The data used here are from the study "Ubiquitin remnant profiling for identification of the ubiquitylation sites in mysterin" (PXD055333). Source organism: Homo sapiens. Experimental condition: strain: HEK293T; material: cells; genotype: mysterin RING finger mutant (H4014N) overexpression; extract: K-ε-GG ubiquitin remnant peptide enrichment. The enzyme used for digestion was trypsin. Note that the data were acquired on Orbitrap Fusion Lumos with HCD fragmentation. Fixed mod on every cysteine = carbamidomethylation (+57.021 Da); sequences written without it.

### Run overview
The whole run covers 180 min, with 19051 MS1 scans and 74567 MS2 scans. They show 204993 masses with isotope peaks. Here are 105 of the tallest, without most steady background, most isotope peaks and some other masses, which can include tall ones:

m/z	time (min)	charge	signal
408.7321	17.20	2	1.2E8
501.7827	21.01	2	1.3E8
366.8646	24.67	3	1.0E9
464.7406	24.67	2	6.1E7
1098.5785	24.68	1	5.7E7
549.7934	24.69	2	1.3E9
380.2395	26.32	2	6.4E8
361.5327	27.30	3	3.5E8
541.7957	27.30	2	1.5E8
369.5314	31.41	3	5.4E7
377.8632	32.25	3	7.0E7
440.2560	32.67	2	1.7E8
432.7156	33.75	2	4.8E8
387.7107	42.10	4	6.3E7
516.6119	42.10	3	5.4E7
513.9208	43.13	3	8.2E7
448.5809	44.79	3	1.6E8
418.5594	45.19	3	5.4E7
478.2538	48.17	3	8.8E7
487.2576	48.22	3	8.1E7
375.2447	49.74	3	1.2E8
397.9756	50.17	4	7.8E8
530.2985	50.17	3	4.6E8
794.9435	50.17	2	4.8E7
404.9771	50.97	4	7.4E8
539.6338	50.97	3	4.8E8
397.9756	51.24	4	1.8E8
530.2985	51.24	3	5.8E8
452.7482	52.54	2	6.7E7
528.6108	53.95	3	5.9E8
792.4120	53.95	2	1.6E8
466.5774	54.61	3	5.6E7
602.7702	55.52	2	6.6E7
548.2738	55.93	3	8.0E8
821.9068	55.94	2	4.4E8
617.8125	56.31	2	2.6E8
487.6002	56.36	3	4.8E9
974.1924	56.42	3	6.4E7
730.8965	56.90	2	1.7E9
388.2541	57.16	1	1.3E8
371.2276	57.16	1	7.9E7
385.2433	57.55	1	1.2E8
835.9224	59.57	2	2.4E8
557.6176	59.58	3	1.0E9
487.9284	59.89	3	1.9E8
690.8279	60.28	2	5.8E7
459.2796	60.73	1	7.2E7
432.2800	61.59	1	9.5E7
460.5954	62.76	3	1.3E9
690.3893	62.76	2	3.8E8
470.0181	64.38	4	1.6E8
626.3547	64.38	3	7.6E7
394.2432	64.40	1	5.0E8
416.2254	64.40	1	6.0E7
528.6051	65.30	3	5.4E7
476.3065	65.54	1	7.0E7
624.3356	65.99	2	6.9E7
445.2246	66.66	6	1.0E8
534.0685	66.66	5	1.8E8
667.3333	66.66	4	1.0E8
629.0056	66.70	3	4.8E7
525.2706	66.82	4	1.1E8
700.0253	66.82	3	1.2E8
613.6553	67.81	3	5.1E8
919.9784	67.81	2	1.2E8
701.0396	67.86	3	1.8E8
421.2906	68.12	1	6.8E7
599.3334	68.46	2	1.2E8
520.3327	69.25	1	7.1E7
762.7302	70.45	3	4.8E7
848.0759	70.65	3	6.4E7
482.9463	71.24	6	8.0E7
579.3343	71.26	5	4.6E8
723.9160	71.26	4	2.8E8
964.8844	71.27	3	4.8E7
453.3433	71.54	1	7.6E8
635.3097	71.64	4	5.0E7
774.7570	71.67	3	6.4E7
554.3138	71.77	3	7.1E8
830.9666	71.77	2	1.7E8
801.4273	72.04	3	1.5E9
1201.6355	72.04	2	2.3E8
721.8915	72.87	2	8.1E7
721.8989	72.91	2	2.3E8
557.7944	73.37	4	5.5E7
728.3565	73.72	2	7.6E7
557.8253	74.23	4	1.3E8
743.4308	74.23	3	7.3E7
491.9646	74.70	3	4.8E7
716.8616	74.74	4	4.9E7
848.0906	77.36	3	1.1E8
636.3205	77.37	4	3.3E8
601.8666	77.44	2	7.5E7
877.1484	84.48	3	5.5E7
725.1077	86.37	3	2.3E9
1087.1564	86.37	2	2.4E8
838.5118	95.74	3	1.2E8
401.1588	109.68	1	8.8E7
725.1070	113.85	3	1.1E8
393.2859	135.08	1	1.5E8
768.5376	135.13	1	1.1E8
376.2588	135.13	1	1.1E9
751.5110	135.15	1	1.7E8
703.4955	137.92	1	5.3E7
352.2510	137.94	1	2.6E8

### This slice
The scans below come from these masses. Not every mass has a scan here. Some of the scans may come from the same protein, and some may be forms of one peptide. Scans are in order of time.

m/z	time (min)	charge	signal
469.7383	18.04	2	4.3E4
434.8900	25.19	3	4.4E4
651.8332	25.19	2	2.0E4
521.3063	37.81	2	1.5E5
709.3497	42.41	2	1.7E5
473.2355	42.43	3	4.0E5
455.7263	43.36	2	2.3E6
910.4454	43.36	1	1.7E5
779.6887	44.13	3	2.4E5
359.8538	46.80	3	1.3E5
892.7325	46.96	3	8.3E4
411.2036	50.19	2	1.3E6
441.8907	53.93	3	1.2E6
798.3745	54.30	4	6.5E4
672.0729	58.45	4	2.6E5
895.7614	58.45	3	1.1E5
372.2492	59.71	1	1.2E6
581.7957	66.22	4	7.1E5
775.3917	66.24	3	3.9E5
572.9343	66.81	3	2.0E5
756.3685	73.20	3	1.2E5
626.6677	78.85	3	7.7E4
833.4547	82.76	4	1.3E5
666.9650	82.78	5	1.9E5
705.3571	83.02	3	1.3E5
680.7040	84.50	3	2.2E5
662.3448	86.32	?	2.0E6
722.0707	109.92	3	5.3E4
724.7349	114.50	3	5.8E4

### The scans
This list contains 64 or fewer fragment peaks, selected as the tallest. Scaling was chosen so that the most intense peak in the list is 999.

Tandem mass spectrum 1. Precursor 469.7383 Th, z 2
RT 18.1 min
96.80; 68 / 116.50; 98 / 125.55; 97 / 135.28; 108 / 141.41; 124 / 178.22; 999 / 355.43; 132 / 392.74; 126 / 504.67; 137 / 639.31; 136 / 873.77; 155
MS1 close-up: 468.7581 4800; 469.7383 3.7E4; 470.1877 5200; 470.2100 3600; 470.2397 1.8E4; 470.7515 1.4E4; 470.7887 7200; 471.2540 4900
Marked peaks:
639.31 → y6
Interpretation: GK(gg)SGFNSK
ID confidence: toss-up

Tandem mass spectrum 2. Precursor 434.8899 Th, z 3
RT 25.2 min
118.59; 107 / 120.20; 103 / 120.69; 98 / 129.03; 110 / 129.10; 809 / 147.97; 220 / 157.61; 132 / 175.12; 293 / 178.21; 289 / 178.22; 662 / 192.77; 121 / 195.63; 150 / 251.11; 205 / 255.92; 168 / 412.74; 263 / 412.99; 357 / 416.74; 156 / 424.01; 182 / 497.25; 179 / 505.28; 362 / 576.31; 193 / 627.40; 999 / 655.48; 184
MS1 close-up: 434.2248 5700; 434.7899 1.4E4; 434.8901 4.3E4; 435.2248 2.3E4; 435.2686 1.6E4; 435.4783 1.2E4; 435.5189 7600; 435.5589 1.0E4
Marked peaks:
175.12 → y1 +R
195.63 → y3 2+ +SK
505.28 → y4 +D
576.31 → y5 +A
251.11 → b2 +(ac)-AH
Interpretation: (ac)-AHYK(gg)AADSKR
ID confidence: near certain

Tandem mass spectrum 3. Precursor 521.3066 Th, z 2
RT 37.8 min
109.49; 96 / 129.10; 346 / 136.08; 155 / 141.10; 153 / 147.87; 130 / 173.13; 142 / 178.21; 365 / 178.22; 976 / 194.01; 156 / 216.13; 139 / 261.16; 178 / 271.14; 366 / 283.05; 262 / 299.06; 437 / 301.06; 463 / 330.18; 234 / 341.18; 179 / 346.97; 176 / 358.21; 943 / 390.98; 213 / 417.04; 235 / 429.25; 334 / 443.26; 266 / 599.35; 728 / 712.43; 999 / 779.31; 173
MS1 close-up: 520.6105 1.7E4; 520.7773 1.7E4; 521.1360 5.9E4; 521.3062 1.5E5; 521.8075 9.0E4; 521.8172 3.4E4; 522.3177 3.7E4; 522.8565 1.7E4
Marked peaks:
261.16 → y2 +NK
358.21 → y3 +P
429.25 → y4 +A
599.35 → y6 +GL
712.43 → y7 +L
330.18 → b2 +SK(gg)
443.26 → b3 +L
129.10 → y1-H2O
341.18 → y3-NH3
Interpretation: SK(gg)LGLAPNK
ID confidence: near certain

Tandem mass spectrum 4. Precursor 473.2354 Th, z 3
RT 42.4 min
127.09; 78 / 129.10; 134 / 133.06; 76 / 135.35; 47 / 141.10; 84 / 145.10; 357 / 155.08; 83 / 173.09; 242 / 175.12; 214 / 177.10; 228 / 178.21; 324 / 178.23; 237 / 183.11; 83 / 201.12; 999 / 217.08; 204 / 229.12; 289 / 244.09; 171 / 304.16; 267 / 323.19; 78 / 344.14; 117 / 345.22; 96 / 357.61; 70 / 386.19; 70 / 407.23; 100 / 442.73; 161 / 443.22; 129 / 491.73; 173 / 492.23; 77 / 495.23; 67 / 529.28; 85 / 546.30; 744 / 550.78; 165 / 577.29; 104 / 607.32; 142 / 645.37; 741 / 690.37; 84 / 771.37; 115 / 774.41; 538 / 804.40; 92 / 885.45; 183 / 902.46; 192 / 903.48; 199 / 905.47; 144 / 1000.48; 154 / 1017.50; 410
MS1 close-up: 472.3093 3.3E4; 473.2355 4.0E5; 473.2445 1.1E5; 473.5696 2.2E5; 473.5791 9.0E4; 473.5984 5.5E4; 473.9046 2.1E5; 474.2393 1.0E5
Marked peaks:
175.12 → y1 +R
304.16 → y2 +E
546.30 → y3 +K(gg)
645.37 → y4 +V
323.19 → y4 2+
774.41 → y5 +E
902.46 → y6 +Q
1017.50 → y7 +D
173.09 → b2 +AT
529.28 → y3-NH3
885.45 → y6-NH3
442.73 → y6-H2O 2+
443.22 → y6-NH3 2+
155.08 → b2-H2O
145.10 → a2
201.12 → int(DL-CO)
217.08 → int(TD)
229.12 → int(DL)
244.09 → int(DQ)
344.14 → int(DLD)
Interpretation: ATDLDQEVK(gg)ER
ID confidence: near certain

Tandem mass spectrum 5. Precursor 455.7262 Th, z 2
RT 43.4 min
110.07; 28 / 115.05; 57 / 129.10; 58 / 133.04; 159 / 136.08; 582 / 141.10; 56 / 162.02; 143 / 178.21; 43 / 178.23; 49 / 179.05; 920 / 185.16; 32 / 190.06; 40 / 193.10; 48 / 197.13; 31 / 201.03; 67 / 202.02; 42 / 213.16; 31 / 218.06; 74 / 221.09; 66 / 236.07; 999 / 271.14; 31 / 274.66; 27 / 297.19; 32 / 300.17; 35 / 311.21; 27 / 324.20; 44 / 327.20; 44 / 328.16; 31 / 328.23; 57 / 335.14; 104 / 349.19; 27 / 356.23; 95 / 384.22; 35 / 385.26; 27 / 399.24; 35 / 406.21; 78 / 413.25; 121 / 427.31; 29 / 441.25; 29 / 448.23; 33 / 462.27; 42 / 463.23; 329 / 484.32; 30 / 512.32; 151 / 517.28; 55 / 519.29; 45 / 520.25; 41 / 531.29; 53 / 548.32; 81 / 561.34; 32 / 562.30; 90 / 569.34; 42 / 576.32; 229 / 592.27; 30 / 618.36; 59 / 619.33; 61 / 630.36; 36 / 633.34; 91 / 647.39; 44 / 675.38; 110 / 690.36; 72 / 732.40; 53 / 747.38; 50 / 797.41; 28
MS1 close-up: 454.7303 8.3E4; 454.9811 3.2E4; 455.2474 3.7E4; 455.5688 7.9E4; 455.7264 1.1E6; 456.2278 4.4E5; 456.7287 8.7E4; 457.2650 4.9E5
Marked peaks:
179.05 → y1 +C
236.07 → y2 +G
335.14 → y3 +V
448.23 → y4 +I
690.36 → y5 +K(gg)
747.38 → y6 +G
221.09 → b2 +YG
463.23 → b3 +K(gg)
576.32 → b4 +I
675.38 → b5 +V
732.40 → b6 +G
218.06 → y2-H2O
193.10 → a2
548.32 → a4
647.39 → a5
185.16 → int(IV-CO)
213.16 → int(IV)
300.17 → int(GK(gg))
328.23 → int(K(gg)I-CO)
356.23 → int(K(gg)I)
413.25 → int(GK(gg)I)
512.32 → int(GK(gg)IV)
133.04 → C(cam) immonium
136.08 → Y immonium
Interpretation: YGK(gg)IVGC
ID confidence: near certain

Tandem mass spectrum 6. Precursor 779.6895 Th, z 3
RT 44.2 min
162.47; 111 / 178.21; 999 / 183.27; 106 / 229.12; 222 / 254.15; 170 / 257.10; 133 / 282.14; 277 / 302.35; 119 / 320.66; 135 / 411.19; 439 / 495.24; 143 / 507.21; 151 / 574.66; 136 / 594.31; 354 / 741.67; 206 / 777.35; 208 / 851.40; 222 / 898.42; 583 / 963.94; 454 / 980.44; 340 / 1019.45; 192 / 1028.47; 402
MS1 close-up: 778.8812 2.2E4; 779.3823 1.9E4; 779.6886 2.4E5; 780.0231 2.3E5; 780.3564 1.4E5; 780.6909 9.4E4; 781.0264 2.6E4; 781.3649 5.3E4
Marked peaks:
594.31 → y6
851.40 → y8 +EQ
980.44 → y9 +E
777.35 → y14 2+
963.94 → y16 2+ +MK(gg)
1028.47 → y17 2+ +E
282.14 → b3 +(pyro)-QAV
411.19 → b4 +E
898.42 → b7 +MK(gg)N
1019.45 → y17-H2O 2+
254.15 → a3
229.12 → int(VE)
Interpretation: (pyro)-QAVEMK(gg)NDKSEEEQSSSSVK
ID confidence: likely
Not ruled out: (pyro)-QAVEMKNDK(gg)SEEEQSSSSVK (long shot)
Too few site-determining ions to place the modification firmly.

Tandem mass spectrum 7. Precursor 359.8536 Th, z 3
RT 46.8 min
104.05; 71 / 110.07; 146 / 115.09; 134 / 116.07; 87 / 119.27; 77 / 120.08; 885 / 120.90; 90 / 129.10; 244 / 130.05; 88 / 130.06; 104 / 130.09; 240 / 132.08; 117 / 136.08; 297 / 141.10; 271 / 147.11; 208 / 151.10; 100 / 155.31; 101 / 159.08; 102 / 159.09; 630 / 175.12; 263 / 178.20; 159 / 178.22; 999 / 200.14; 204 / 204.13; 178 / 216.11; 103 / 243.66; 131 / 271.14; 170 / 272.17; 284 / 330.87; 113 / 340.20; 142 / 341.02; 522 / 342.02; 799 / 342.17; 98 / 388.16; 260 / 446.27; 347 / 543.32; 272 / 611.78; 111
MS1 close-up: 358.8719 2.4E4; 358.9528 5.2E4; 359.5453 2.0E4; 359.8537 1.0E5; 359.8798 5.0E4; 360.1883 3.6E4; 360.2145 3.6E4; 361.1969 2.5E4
Marked peaks:
147.11 → y1 +K
204.13 → y2 +G
446.27 → y3 +K(gg)
543.32 → y4 +P
272.17 → y4 2+
388.16 → b4
129.10 → y1-H2O
130.09 → y1-NH3
120.08 → F immonium
159.09 → W immonium
Interpretation: SGWGFPK(gg)GK
ID confidence: near certain

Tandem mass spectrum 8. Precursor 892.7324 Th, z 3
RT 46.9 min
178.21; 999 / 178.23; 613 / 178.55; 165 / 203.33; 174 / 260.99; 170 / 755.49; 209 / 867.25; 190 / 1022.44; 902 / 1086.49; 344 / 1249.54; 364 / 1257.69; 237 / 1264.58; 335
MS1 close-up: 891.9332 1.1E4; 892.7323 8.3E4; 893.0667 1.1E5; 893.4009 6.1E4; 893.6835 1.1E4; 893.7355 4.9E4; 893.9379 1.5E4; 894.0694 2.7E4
Marked peaks:
1022.44 → y10
1264.58 → y11 +K(gg)
1086.49 → b10
1249.54 → b11 +Y
Interpretation: AIAHYEQSADYYK(gg)GEESNSSANK
ID confidence: toss-up

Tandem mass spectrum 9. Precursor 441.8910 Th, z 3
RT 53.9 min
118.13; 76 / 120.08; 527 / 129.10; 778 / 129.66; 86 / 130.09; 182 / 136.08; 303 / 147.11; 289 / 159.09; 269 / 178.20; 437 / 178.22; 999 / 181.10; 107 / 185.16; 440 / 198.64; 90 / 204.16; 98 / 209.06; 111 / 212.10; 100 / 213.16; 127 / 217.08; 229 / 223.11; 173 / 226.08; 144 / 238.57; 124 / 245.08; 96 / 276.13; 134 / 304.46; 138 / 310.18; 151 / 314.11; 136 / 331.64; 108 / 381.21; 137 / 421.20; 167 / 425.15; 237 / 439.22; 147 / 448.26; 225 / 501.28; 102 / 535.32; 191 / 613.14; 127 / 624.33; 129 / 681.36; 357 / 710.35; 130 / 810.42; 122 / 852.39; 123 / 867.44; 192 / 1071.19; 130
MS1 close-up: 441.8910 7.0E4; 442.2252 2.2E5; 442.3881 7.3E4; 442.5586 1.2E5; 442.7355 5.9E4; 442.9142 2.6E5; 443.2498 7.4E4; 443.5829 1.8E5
Marked peaks:
147.11 → y1 +K
310.18 → y2 +Y
439.22 → y3 +E
681.36 → y4 +K(gg)
867.44 → y5 +W
213.16 → b2 +VL
129.10 → y1-H2O
130.09 → y1-NH3
421.20 → y3-H2O
185.16 → a2
136.08 → Y immonium
159.09 → W immonium
Interpretation: VLDEWK(gg)EYK
ID confidence: near certain

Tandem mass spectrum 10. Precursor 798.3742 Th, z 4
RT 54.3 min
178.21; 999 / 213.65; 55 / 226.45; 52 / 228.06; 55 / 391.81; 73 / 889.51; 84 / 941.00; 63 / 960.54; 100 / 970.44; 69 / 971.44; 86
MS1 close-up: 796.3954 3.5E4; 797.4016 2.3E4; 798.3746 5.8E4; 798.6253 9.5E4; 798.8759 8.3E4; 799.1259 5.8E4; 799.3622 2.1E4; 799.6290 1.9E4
Marked peaks:
889.51 → y6
960.54 → y7 +A
971.44 → b9
Interpretation: AIAHYEQSADYYKGEESNSSANK(gg)CLLK
ID confidence: toss-up
Not ruled out: AIAHYEQSADYYK(gg)GEESNSSANKCLLK (long shot)
Too few site-determining ions to place the modification firmly.

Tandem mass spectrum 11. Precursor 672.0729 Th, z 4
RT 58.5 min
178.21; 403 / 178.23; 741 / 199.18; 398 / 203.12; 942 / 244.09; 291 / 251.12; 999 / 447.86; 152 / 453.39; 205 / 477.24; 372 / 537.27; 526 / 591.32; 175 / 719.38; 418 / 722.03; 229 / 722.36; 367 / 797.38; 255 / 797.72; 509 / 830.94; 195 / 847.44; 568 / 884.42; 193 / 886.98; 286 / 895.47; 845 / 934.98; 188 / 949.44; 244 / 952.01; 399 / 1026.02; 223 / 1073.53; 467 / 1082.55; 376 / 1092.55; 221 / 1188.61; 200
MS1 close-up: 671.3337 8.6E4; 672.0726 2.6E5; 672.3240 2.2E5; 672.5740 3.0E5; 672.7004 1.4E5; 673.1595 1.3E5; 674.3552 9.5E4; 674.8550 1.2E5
Marked peaks:
477.24 → y4
719.38 → y5 +K(gg)
847.44 → y6 +Q
1073.53 → y8 +PE
537.27 → y8 2+
884.42 → y15 2+
1082.55 → y19 2+
722.03 → y19 3+
251.12 → a2
722.36 → y19 3+ iso1
Interpretation: FMQDPSLVGHTGLDNPEQK(gg)SSQR
ID confidence: very likely

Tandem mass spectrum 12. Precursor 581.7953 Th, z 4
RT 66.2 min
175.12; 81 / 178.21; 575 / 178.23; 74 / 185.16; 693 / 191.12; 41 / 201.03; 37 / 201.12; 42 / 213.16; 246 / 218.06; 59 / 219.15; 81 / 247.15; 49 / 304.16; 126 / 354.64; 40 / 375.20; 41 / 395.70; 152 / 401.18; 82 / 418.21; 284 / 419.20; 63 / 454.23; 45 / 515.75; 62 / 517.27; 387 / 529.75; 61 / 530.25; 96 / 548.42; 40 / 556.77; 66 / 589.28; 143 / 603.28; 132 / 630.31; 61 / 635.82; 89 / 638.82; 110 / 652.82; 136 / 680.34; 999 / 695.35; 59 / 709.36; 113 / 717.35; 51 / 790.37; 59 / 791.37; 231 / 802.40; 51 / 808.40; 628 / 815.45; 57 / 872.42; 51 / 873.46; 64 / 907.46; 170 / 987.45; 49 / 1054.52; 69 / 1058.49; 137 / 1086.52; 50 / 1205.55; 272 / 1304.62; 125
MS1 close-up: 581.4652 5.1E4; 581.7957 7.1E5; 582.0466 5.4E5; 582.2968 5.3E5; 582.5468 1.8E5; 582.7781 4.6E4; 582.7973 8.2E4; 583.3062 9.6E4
Marked peaks:
175.12 → y1 +R
304.16 → y2 +E
418.21 → y3 +N
517.27 → y4 +V
680.34 → y5 +Y
808.40 → y6 +Q
907.46 → y7 +V
454.23 → y7 2+
1054.52 → y8 +F
213.16 → b2 +IV
635.82 → b11 2+
709.36 → b12 2+ +F
717.35 → b18 3+
401.18 → y3-NH3
791.37 → y6-NH3
395.70 → y6-H2O 2+
185.16 → a2
218.06 → int(GC)
219.15 → int(FV-CO)
247.15 → int(FV)
375.20 → int(FVQ)
Interpretation: IVGCSVHK(gg)GFAFVQYVNER
ID confidence: near certain

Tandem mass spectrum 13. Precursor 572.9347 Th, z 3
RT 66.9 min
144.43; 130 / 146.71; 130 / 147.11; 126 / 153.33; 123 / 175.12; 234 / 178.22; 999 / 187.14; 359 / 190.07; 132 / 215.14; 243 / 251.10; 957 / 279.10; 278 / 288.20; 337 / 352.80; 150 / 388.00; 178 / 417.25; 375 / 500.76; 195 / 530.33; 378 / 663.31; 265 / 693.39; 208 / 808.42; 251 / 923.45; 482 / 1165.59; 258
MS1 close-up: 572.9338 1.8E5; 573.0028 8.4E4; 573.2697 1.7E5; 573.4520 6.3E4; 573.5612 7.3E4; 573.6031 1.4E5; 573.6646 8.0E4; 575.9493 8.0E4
Marked peaks:
175.12 → y1 +R
288.20 → y2 +L
417.25 → y3 +E
530.33 → y4 +I
693.39 → y5 +Y
808.42 → y6 +D
923.45 → y7 +D
1165.59 → y8 +K(gg)
663.31 → y9 2+ +C
279.10 → b2 +DY
251.10 → a2
Interpretation: DYICK(gg)DDYIELR
ID confidence: near certain

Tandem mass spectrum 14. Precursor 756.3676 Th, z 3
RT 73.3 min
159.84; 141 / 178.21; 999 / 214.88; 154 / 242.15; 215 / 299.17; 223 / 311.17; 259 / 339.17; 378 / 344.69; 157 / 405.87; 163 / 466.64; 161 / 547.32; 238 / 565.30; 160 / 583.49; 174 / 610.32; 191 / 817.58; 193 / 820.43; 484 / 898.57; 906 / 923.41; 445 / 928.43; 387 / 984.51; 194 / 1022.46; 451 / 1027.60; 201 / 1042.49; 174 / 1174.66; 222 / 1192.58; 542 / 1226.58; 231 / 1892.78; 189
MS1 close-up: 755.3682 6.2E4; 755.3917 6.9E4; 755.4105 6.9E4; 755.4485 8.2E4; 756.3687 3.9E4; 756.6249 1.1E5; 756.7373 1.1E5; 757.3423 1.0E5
Marked peaks:
547.32 → y4
820.43 → y6 +CL
1226.58 → y9 +ENY
242.15 → b2 +QL
565.30 → b4 +HW
928.43 → b7 +AEY
Interpretation: QLHWAEYIENYCLGTK(gg)K
ID confidence: likely
Not ruled out: QLHWAEYIENYCLGTKK(gg) (long shot)
Too few site-determining ions to place the modification firmly.

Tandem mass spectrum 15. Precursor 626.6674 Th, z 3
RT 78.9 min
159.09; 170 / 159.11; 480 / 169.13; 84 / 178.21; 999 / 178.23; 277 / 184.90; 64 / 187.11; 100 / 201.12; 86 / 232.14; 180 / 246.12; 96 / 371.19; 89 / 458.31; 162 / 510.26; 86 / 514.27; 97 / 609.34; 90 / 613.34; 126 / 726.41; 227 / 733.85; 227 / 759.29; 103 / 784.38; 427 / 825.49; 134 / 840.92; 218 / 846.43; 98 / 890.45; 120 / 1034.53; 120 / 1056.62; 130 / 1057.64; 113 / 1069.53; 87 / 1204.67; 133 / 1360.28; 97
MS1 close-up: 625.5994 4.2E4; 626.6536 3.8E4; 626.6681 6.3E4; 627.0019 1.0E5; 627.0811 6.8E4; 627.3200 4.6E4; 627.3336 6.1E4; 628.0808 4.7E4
Marked peaks:
232.14 → y2 +GR
458.31 → y4 +LL
1056.62 → y8
846.43 → y13 2+
187.11 → b2 +SV
159.11 → a2
159.09 → W immonium
Interpretation: SVSWSQFNK(gg)EILLGR
ID confidence: very likely

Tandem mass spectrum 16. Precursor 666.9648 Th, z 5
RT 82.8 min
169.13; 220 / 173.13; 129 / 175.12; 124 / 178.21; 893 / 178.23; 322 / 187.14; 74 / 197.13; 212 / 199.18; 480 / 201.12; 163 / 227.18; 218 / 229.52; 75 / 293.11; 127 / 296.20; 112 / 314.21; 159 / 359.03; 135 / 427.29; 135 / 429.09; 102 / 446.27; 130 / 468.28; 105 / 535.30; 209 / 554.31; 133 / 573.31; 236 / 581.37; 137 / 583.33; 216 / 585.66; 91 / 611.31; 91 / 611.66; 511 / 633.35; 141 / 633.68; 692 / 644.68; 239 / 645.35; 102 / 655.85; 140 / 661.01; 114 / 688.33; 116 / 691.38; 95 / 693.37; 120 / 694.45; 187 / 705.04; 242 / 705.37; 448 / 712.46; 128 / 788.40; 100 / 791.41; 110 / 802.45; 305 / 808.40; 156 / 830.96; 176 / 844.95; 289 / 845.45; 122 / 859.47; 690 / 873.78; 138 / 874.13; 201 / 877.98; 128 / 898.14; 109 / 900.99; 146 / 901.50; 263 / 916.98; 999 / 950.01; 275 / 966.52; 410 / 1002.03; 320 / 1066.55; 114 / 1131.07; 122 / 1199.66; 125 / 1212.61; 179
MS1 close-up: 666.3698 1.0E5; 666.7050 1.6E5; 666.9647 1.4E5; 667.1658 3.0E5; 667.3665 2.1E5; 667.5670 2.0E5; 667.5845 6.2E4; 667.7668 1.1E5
Marked peaks:
175.12 → y1 +R
446.27 → y4 +SLA
583.33 → y5 +H
1199.66 → y9
802.45 → y13 2+
535.30 → y13 3+
830.96 → y14 2+ +G
554.31 → y14 3+
859.47 → y15 2+ +G
573.31 → y15 3+
916.98 → y16 2+ +D
611.66 → y16 3+
966.52 → y17 2+ +V
644.68 → y17 3+
1002.03 → y18 2+ +A
808.40 → y21 3+ +YEQ
873.78 → y23 3+ +PV
227.18 → b2 +LI
314.21 → b3 +S
427.29 → b4 +L
712.46 → b7 +LTA
1066.55 → b21 2+
296.20 → b3-H2O
694.45 → b7-H2O
199.18 → a2
169.13 → int(PV-CO)
173.13 → int(IS-CO)
197.13 → int(PV)
201.12 → int(IS)
293.11 → int(YE)
688.33 → int(PVYEQA)
Interpretation: LISLLTAPVYEQAVDGGPGLHK(gg)QVFHSLAR
ID confidence: near certain

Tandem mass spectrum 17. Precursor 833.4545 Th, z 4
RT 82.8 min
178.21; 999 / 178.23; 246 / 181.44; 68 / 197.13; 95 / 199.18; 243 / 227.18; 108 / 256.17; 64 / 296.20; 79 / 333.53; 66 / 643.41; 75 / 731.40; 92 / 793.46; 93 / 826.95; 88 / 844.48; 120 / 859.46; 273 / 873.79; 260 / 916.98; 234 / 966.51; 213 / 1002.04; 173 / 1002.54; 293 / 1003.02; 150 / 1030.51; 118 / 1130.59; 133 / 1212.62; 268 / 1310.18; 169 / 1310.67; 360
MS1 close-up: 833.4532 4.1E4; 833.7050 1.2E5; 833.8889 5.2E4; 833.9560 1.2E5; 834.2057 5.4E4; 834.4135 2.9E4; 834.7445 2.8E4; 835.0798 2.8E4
The same neutral mass as scan 16, in a different charge state and at about the same time. Recurring here: scan 16's b2, y15 2+, y16 2+, y17 2+, y18 2+ and y23 3+.
Marked peaks:
859.46 → y15 2+
916.98 → y16 2+ +D
966.51 → y17 2+ +V
1002.04 → y18 2+ +A
1130.59 → y20 2+ +EQ
1310.18 → y23 2+ +PVY
873.79 → y23 3+
227.18 → b2 +LI
296.20 → b3-H2O
199.18 → a2
1002.54 → y18 2+ iso1
1310.67 → y23 2+ iso1
Interpretation: LISLLTAPVYEQAVDGGPGLHK(gg)QVFHSLAR
ID confidence: toss-up

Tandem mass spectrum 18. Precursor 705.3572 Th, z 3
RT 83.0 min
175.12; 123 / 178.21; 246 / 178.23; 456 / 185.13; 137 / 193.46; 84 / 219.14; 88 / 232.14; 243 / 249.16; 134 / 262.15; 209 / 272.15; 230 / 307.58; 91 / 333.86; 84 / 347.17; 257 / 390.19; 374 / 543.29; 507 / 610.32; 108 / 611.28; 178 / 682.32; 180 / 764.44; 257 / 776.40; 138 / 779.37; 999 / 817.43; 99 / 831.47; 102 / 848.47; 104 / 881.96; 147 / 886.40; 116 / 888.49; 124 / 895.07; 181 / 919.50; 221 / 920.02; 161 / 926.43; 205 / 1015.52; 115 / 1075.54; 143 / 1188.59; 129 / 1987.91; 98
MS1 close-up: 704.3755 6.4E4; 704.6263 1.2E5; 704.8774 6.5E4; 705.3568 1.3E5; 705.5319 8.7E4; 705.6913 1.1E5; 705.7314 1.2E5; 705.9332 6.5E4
Marked peaks:
175.12 → y1 +R
262.15 → y2 +S
611.28 → y5 +FSD
682.32 → y6 +A
779.37 → y7 +P
390.19 → y7 2+
926.43 → y8 +F
185.13 → b2 +LA
1075.54 → b8
Interpretation: LAVQK(gg)YEELFPAFSDSR
ID confidence: near certain

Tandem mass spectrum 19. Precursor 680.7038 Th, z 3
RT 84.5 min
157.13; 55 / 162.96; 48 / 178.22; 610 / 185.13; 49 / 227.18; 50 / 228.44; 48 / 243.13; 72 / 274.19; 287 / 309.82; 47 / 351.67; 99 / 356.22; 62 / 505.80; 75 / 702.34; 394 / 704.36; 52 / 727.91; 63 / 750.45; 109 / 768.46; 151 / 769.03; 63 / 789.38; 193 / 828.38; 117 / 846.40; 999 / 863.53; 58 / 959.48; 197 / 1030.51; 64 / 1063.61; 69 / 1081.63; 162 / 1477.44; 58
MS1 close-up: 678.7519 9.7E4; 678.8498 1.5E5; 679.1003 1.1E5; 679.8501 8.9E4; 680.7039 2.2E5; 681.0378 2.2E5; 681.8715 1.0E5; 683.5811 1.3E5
Marked peaks:
274.19 → y2 +VR
702.34 → y6
351.67 → y6 2+
789.38 → y7 +S
846.40 → y8 +G
959.48 → y9 +L
1030.51 → y10 +A
243.13 → b2 +EL
768.46 → b6
505.80 → b8 2+ +LE
1081.63 → b9 +A
828.38 → y8-H2O
750.45 → b6-H2O
863.53 → b7-H2O
1063.61 → b9-H2O
157.13 → int(AL-CO)
185.13 → int(AL)
227.18 → int(LL)
356.22 → int(LLE)
Interpretation: ELK(gg)AVLLEALGSPSEDVR
ID confidence: very likely

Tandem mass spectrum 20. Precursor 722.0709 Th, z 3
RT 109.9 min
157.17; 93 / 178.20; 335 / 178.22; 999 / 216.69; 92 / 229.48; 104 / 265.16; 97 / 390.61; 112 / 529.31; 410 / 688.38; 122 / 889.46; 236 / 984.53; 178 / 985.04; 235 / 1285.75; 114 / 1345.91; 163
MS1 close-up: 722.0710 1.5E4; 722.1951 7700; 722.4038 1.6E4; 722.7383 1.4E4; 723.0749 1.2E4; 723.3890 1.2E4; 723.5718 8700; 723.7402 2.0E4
Marked peaks:
529.31 → y5
265.16 → y5 2+
889.46 → y8 +CSI
984.53 → y18 2+
985.04 → y18 2+ iso1
Interpretation: VPSALVTLHMLLCSIPLSGR
ID confidence: toss-up

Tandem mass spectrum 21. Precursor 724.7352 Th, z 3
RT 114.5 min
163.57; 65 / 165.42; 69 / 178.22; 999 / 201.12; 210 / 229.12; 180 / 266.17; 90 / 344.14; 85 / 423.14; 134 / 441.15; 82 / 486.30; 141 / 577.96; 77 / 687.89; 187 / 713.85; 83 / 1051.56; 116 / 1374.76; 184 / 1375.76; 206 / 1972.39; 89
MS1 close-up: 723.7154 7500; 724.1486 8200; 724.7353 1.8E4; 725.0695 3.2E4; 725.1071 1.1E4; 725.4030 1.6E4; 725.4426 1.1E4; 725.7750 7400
Marked peaks:
1051.56 → y7
1374.76 → y10 +PLL
687.89 → y10 2+
229.12 → b2 +DL
201.12 → a2
1375.76 → y10 iso1
Interpretation: DLLDDILPLLYQETK(gg)IR
ID confidence: toss-up

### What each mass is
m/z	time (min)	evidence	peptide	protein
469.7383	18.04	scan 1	GK(gg)SGFNSK (uncertain)	HNRNPC (or a close relative), if the peptide is right
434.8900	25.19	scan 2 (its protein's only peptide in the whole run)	(ac)-AHYK(gg)AADSKR	MYCBP (rests on one peptide)
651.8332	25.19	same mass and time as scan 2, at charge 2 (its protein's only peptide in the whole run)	(ac)-AHYK(gg)AADSKR	MYCBP (rests on one peptide)
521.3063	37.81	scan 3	SK(gg)LGLAPNK	DCP2
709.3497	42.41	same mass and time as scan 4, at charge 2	ATDLDQEVK(gg)ER	CAND2
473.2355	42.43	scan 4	ATDLDQEVK(gg)ER	CAND2
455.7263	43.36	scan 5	YGK(gg)IVGC	HNRNPC (or a close relative)
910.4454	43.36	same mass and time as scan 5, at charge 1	YGK(gg)IVGC	HNRNPC (or a close relative)
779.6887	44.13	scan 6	(pyro)-QAVEMK(gg)NDKSEEEQSSSSVK (site uncertain)	HNRNPC
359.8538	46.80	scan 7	SGWGFPK(gg)GK	DCP2
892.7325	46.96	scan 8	AIAHYEQSADYYK(gg)GEESNSSANK (uncertain)	NAPA (or a close relative), if the peptide is right
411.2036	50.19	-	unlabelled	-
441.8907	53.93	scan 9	VLDEWK(gg)EYK	DCP2
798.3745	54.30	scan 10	AIAHYEQSADYYKGEESNSSANK(gg)CLLK (only a guess)	NAPA (or a close relative), if the peptide is right
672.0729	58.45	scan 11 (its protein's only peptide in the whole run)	FMQDPSLVGHTGLDNPEQK(gg)SSQR	N4BP2 (rests on one peptide)
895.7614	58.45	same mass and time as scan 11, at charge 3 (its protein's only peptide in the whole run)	FMQDPSLVGHTGLDNPEQK(gg)SSQR	N4BP2 (rests on one peptide)
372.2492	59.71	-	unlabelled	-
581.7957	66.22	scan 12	IVGCSVHK(gg)GFAFVQYVNER	HNRNPC
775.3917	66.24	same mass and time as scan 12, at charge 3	IVGCSVHK(gg)GFAFVQYVNER	HNRNPC
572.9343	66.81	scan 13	DYICK(gg)DDYIELR	DCP2
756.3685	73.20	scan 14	QLHWAEYIENYCLGTK(gg)K (site uncertain)	FAR1
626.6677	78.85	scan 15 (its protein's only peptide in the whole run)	SVSWSQFNK(gg)EILLGR	STAT6 (rests on one peptide)
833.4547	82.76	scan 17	LISLLTAPVYEQAVDGGPGLHK(gg)QVFHSLAR (uncertain)	CAND2, if the peptide is right
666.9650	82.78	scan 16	LISLLTAPVYEQAVDGGPGLHK(gg)QVFHSLAR	CAND2
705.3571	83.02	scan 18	LAVQK(gg)YEELFPAFSDSR	NAPA
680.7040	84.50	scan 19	ELK(gg)AVLLEALGSPSEDVR	CAND2
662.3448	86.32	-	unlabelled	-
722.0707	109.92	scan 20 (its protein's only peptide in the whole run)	VPSALVTLHMLLCSIPLSGR (uncertain)	VIRMA, if the peptide is right (rests on one peptide)
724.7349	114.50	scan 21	DLLDDILPLLYQETK(gg)IR (uncertain)	CAND2, if the peptide is right

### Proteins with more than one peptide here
- Scans 3, 7, 9 and 13: 4 peptides of m7GpppN-mRNA hydrolase (DCP2, Q8IU60). These scans cover residues 86-94, 122-130, 155-166 and 216-224 of its 420 residues.
- Scans 4, 16 and 19: 3 peptides of Cullin-associated NEDD8-dissociated protein 2 (CAND2, O75155). These scans cover residues 580-590, 777-806 and 861-878 of its 1236 residues. Scans 17 and 21 may belong here too.
- Scans 5, 6 and 12: 3 peptides of Heterogeneous nuclear ribonucleoproteins C1/C2 (HNRNPC, P07910). These scans cover residues 40-61 and 224-243 of its 306 residues. 1 of the peptides could also come from a close relative. Scan 1 may belong here too.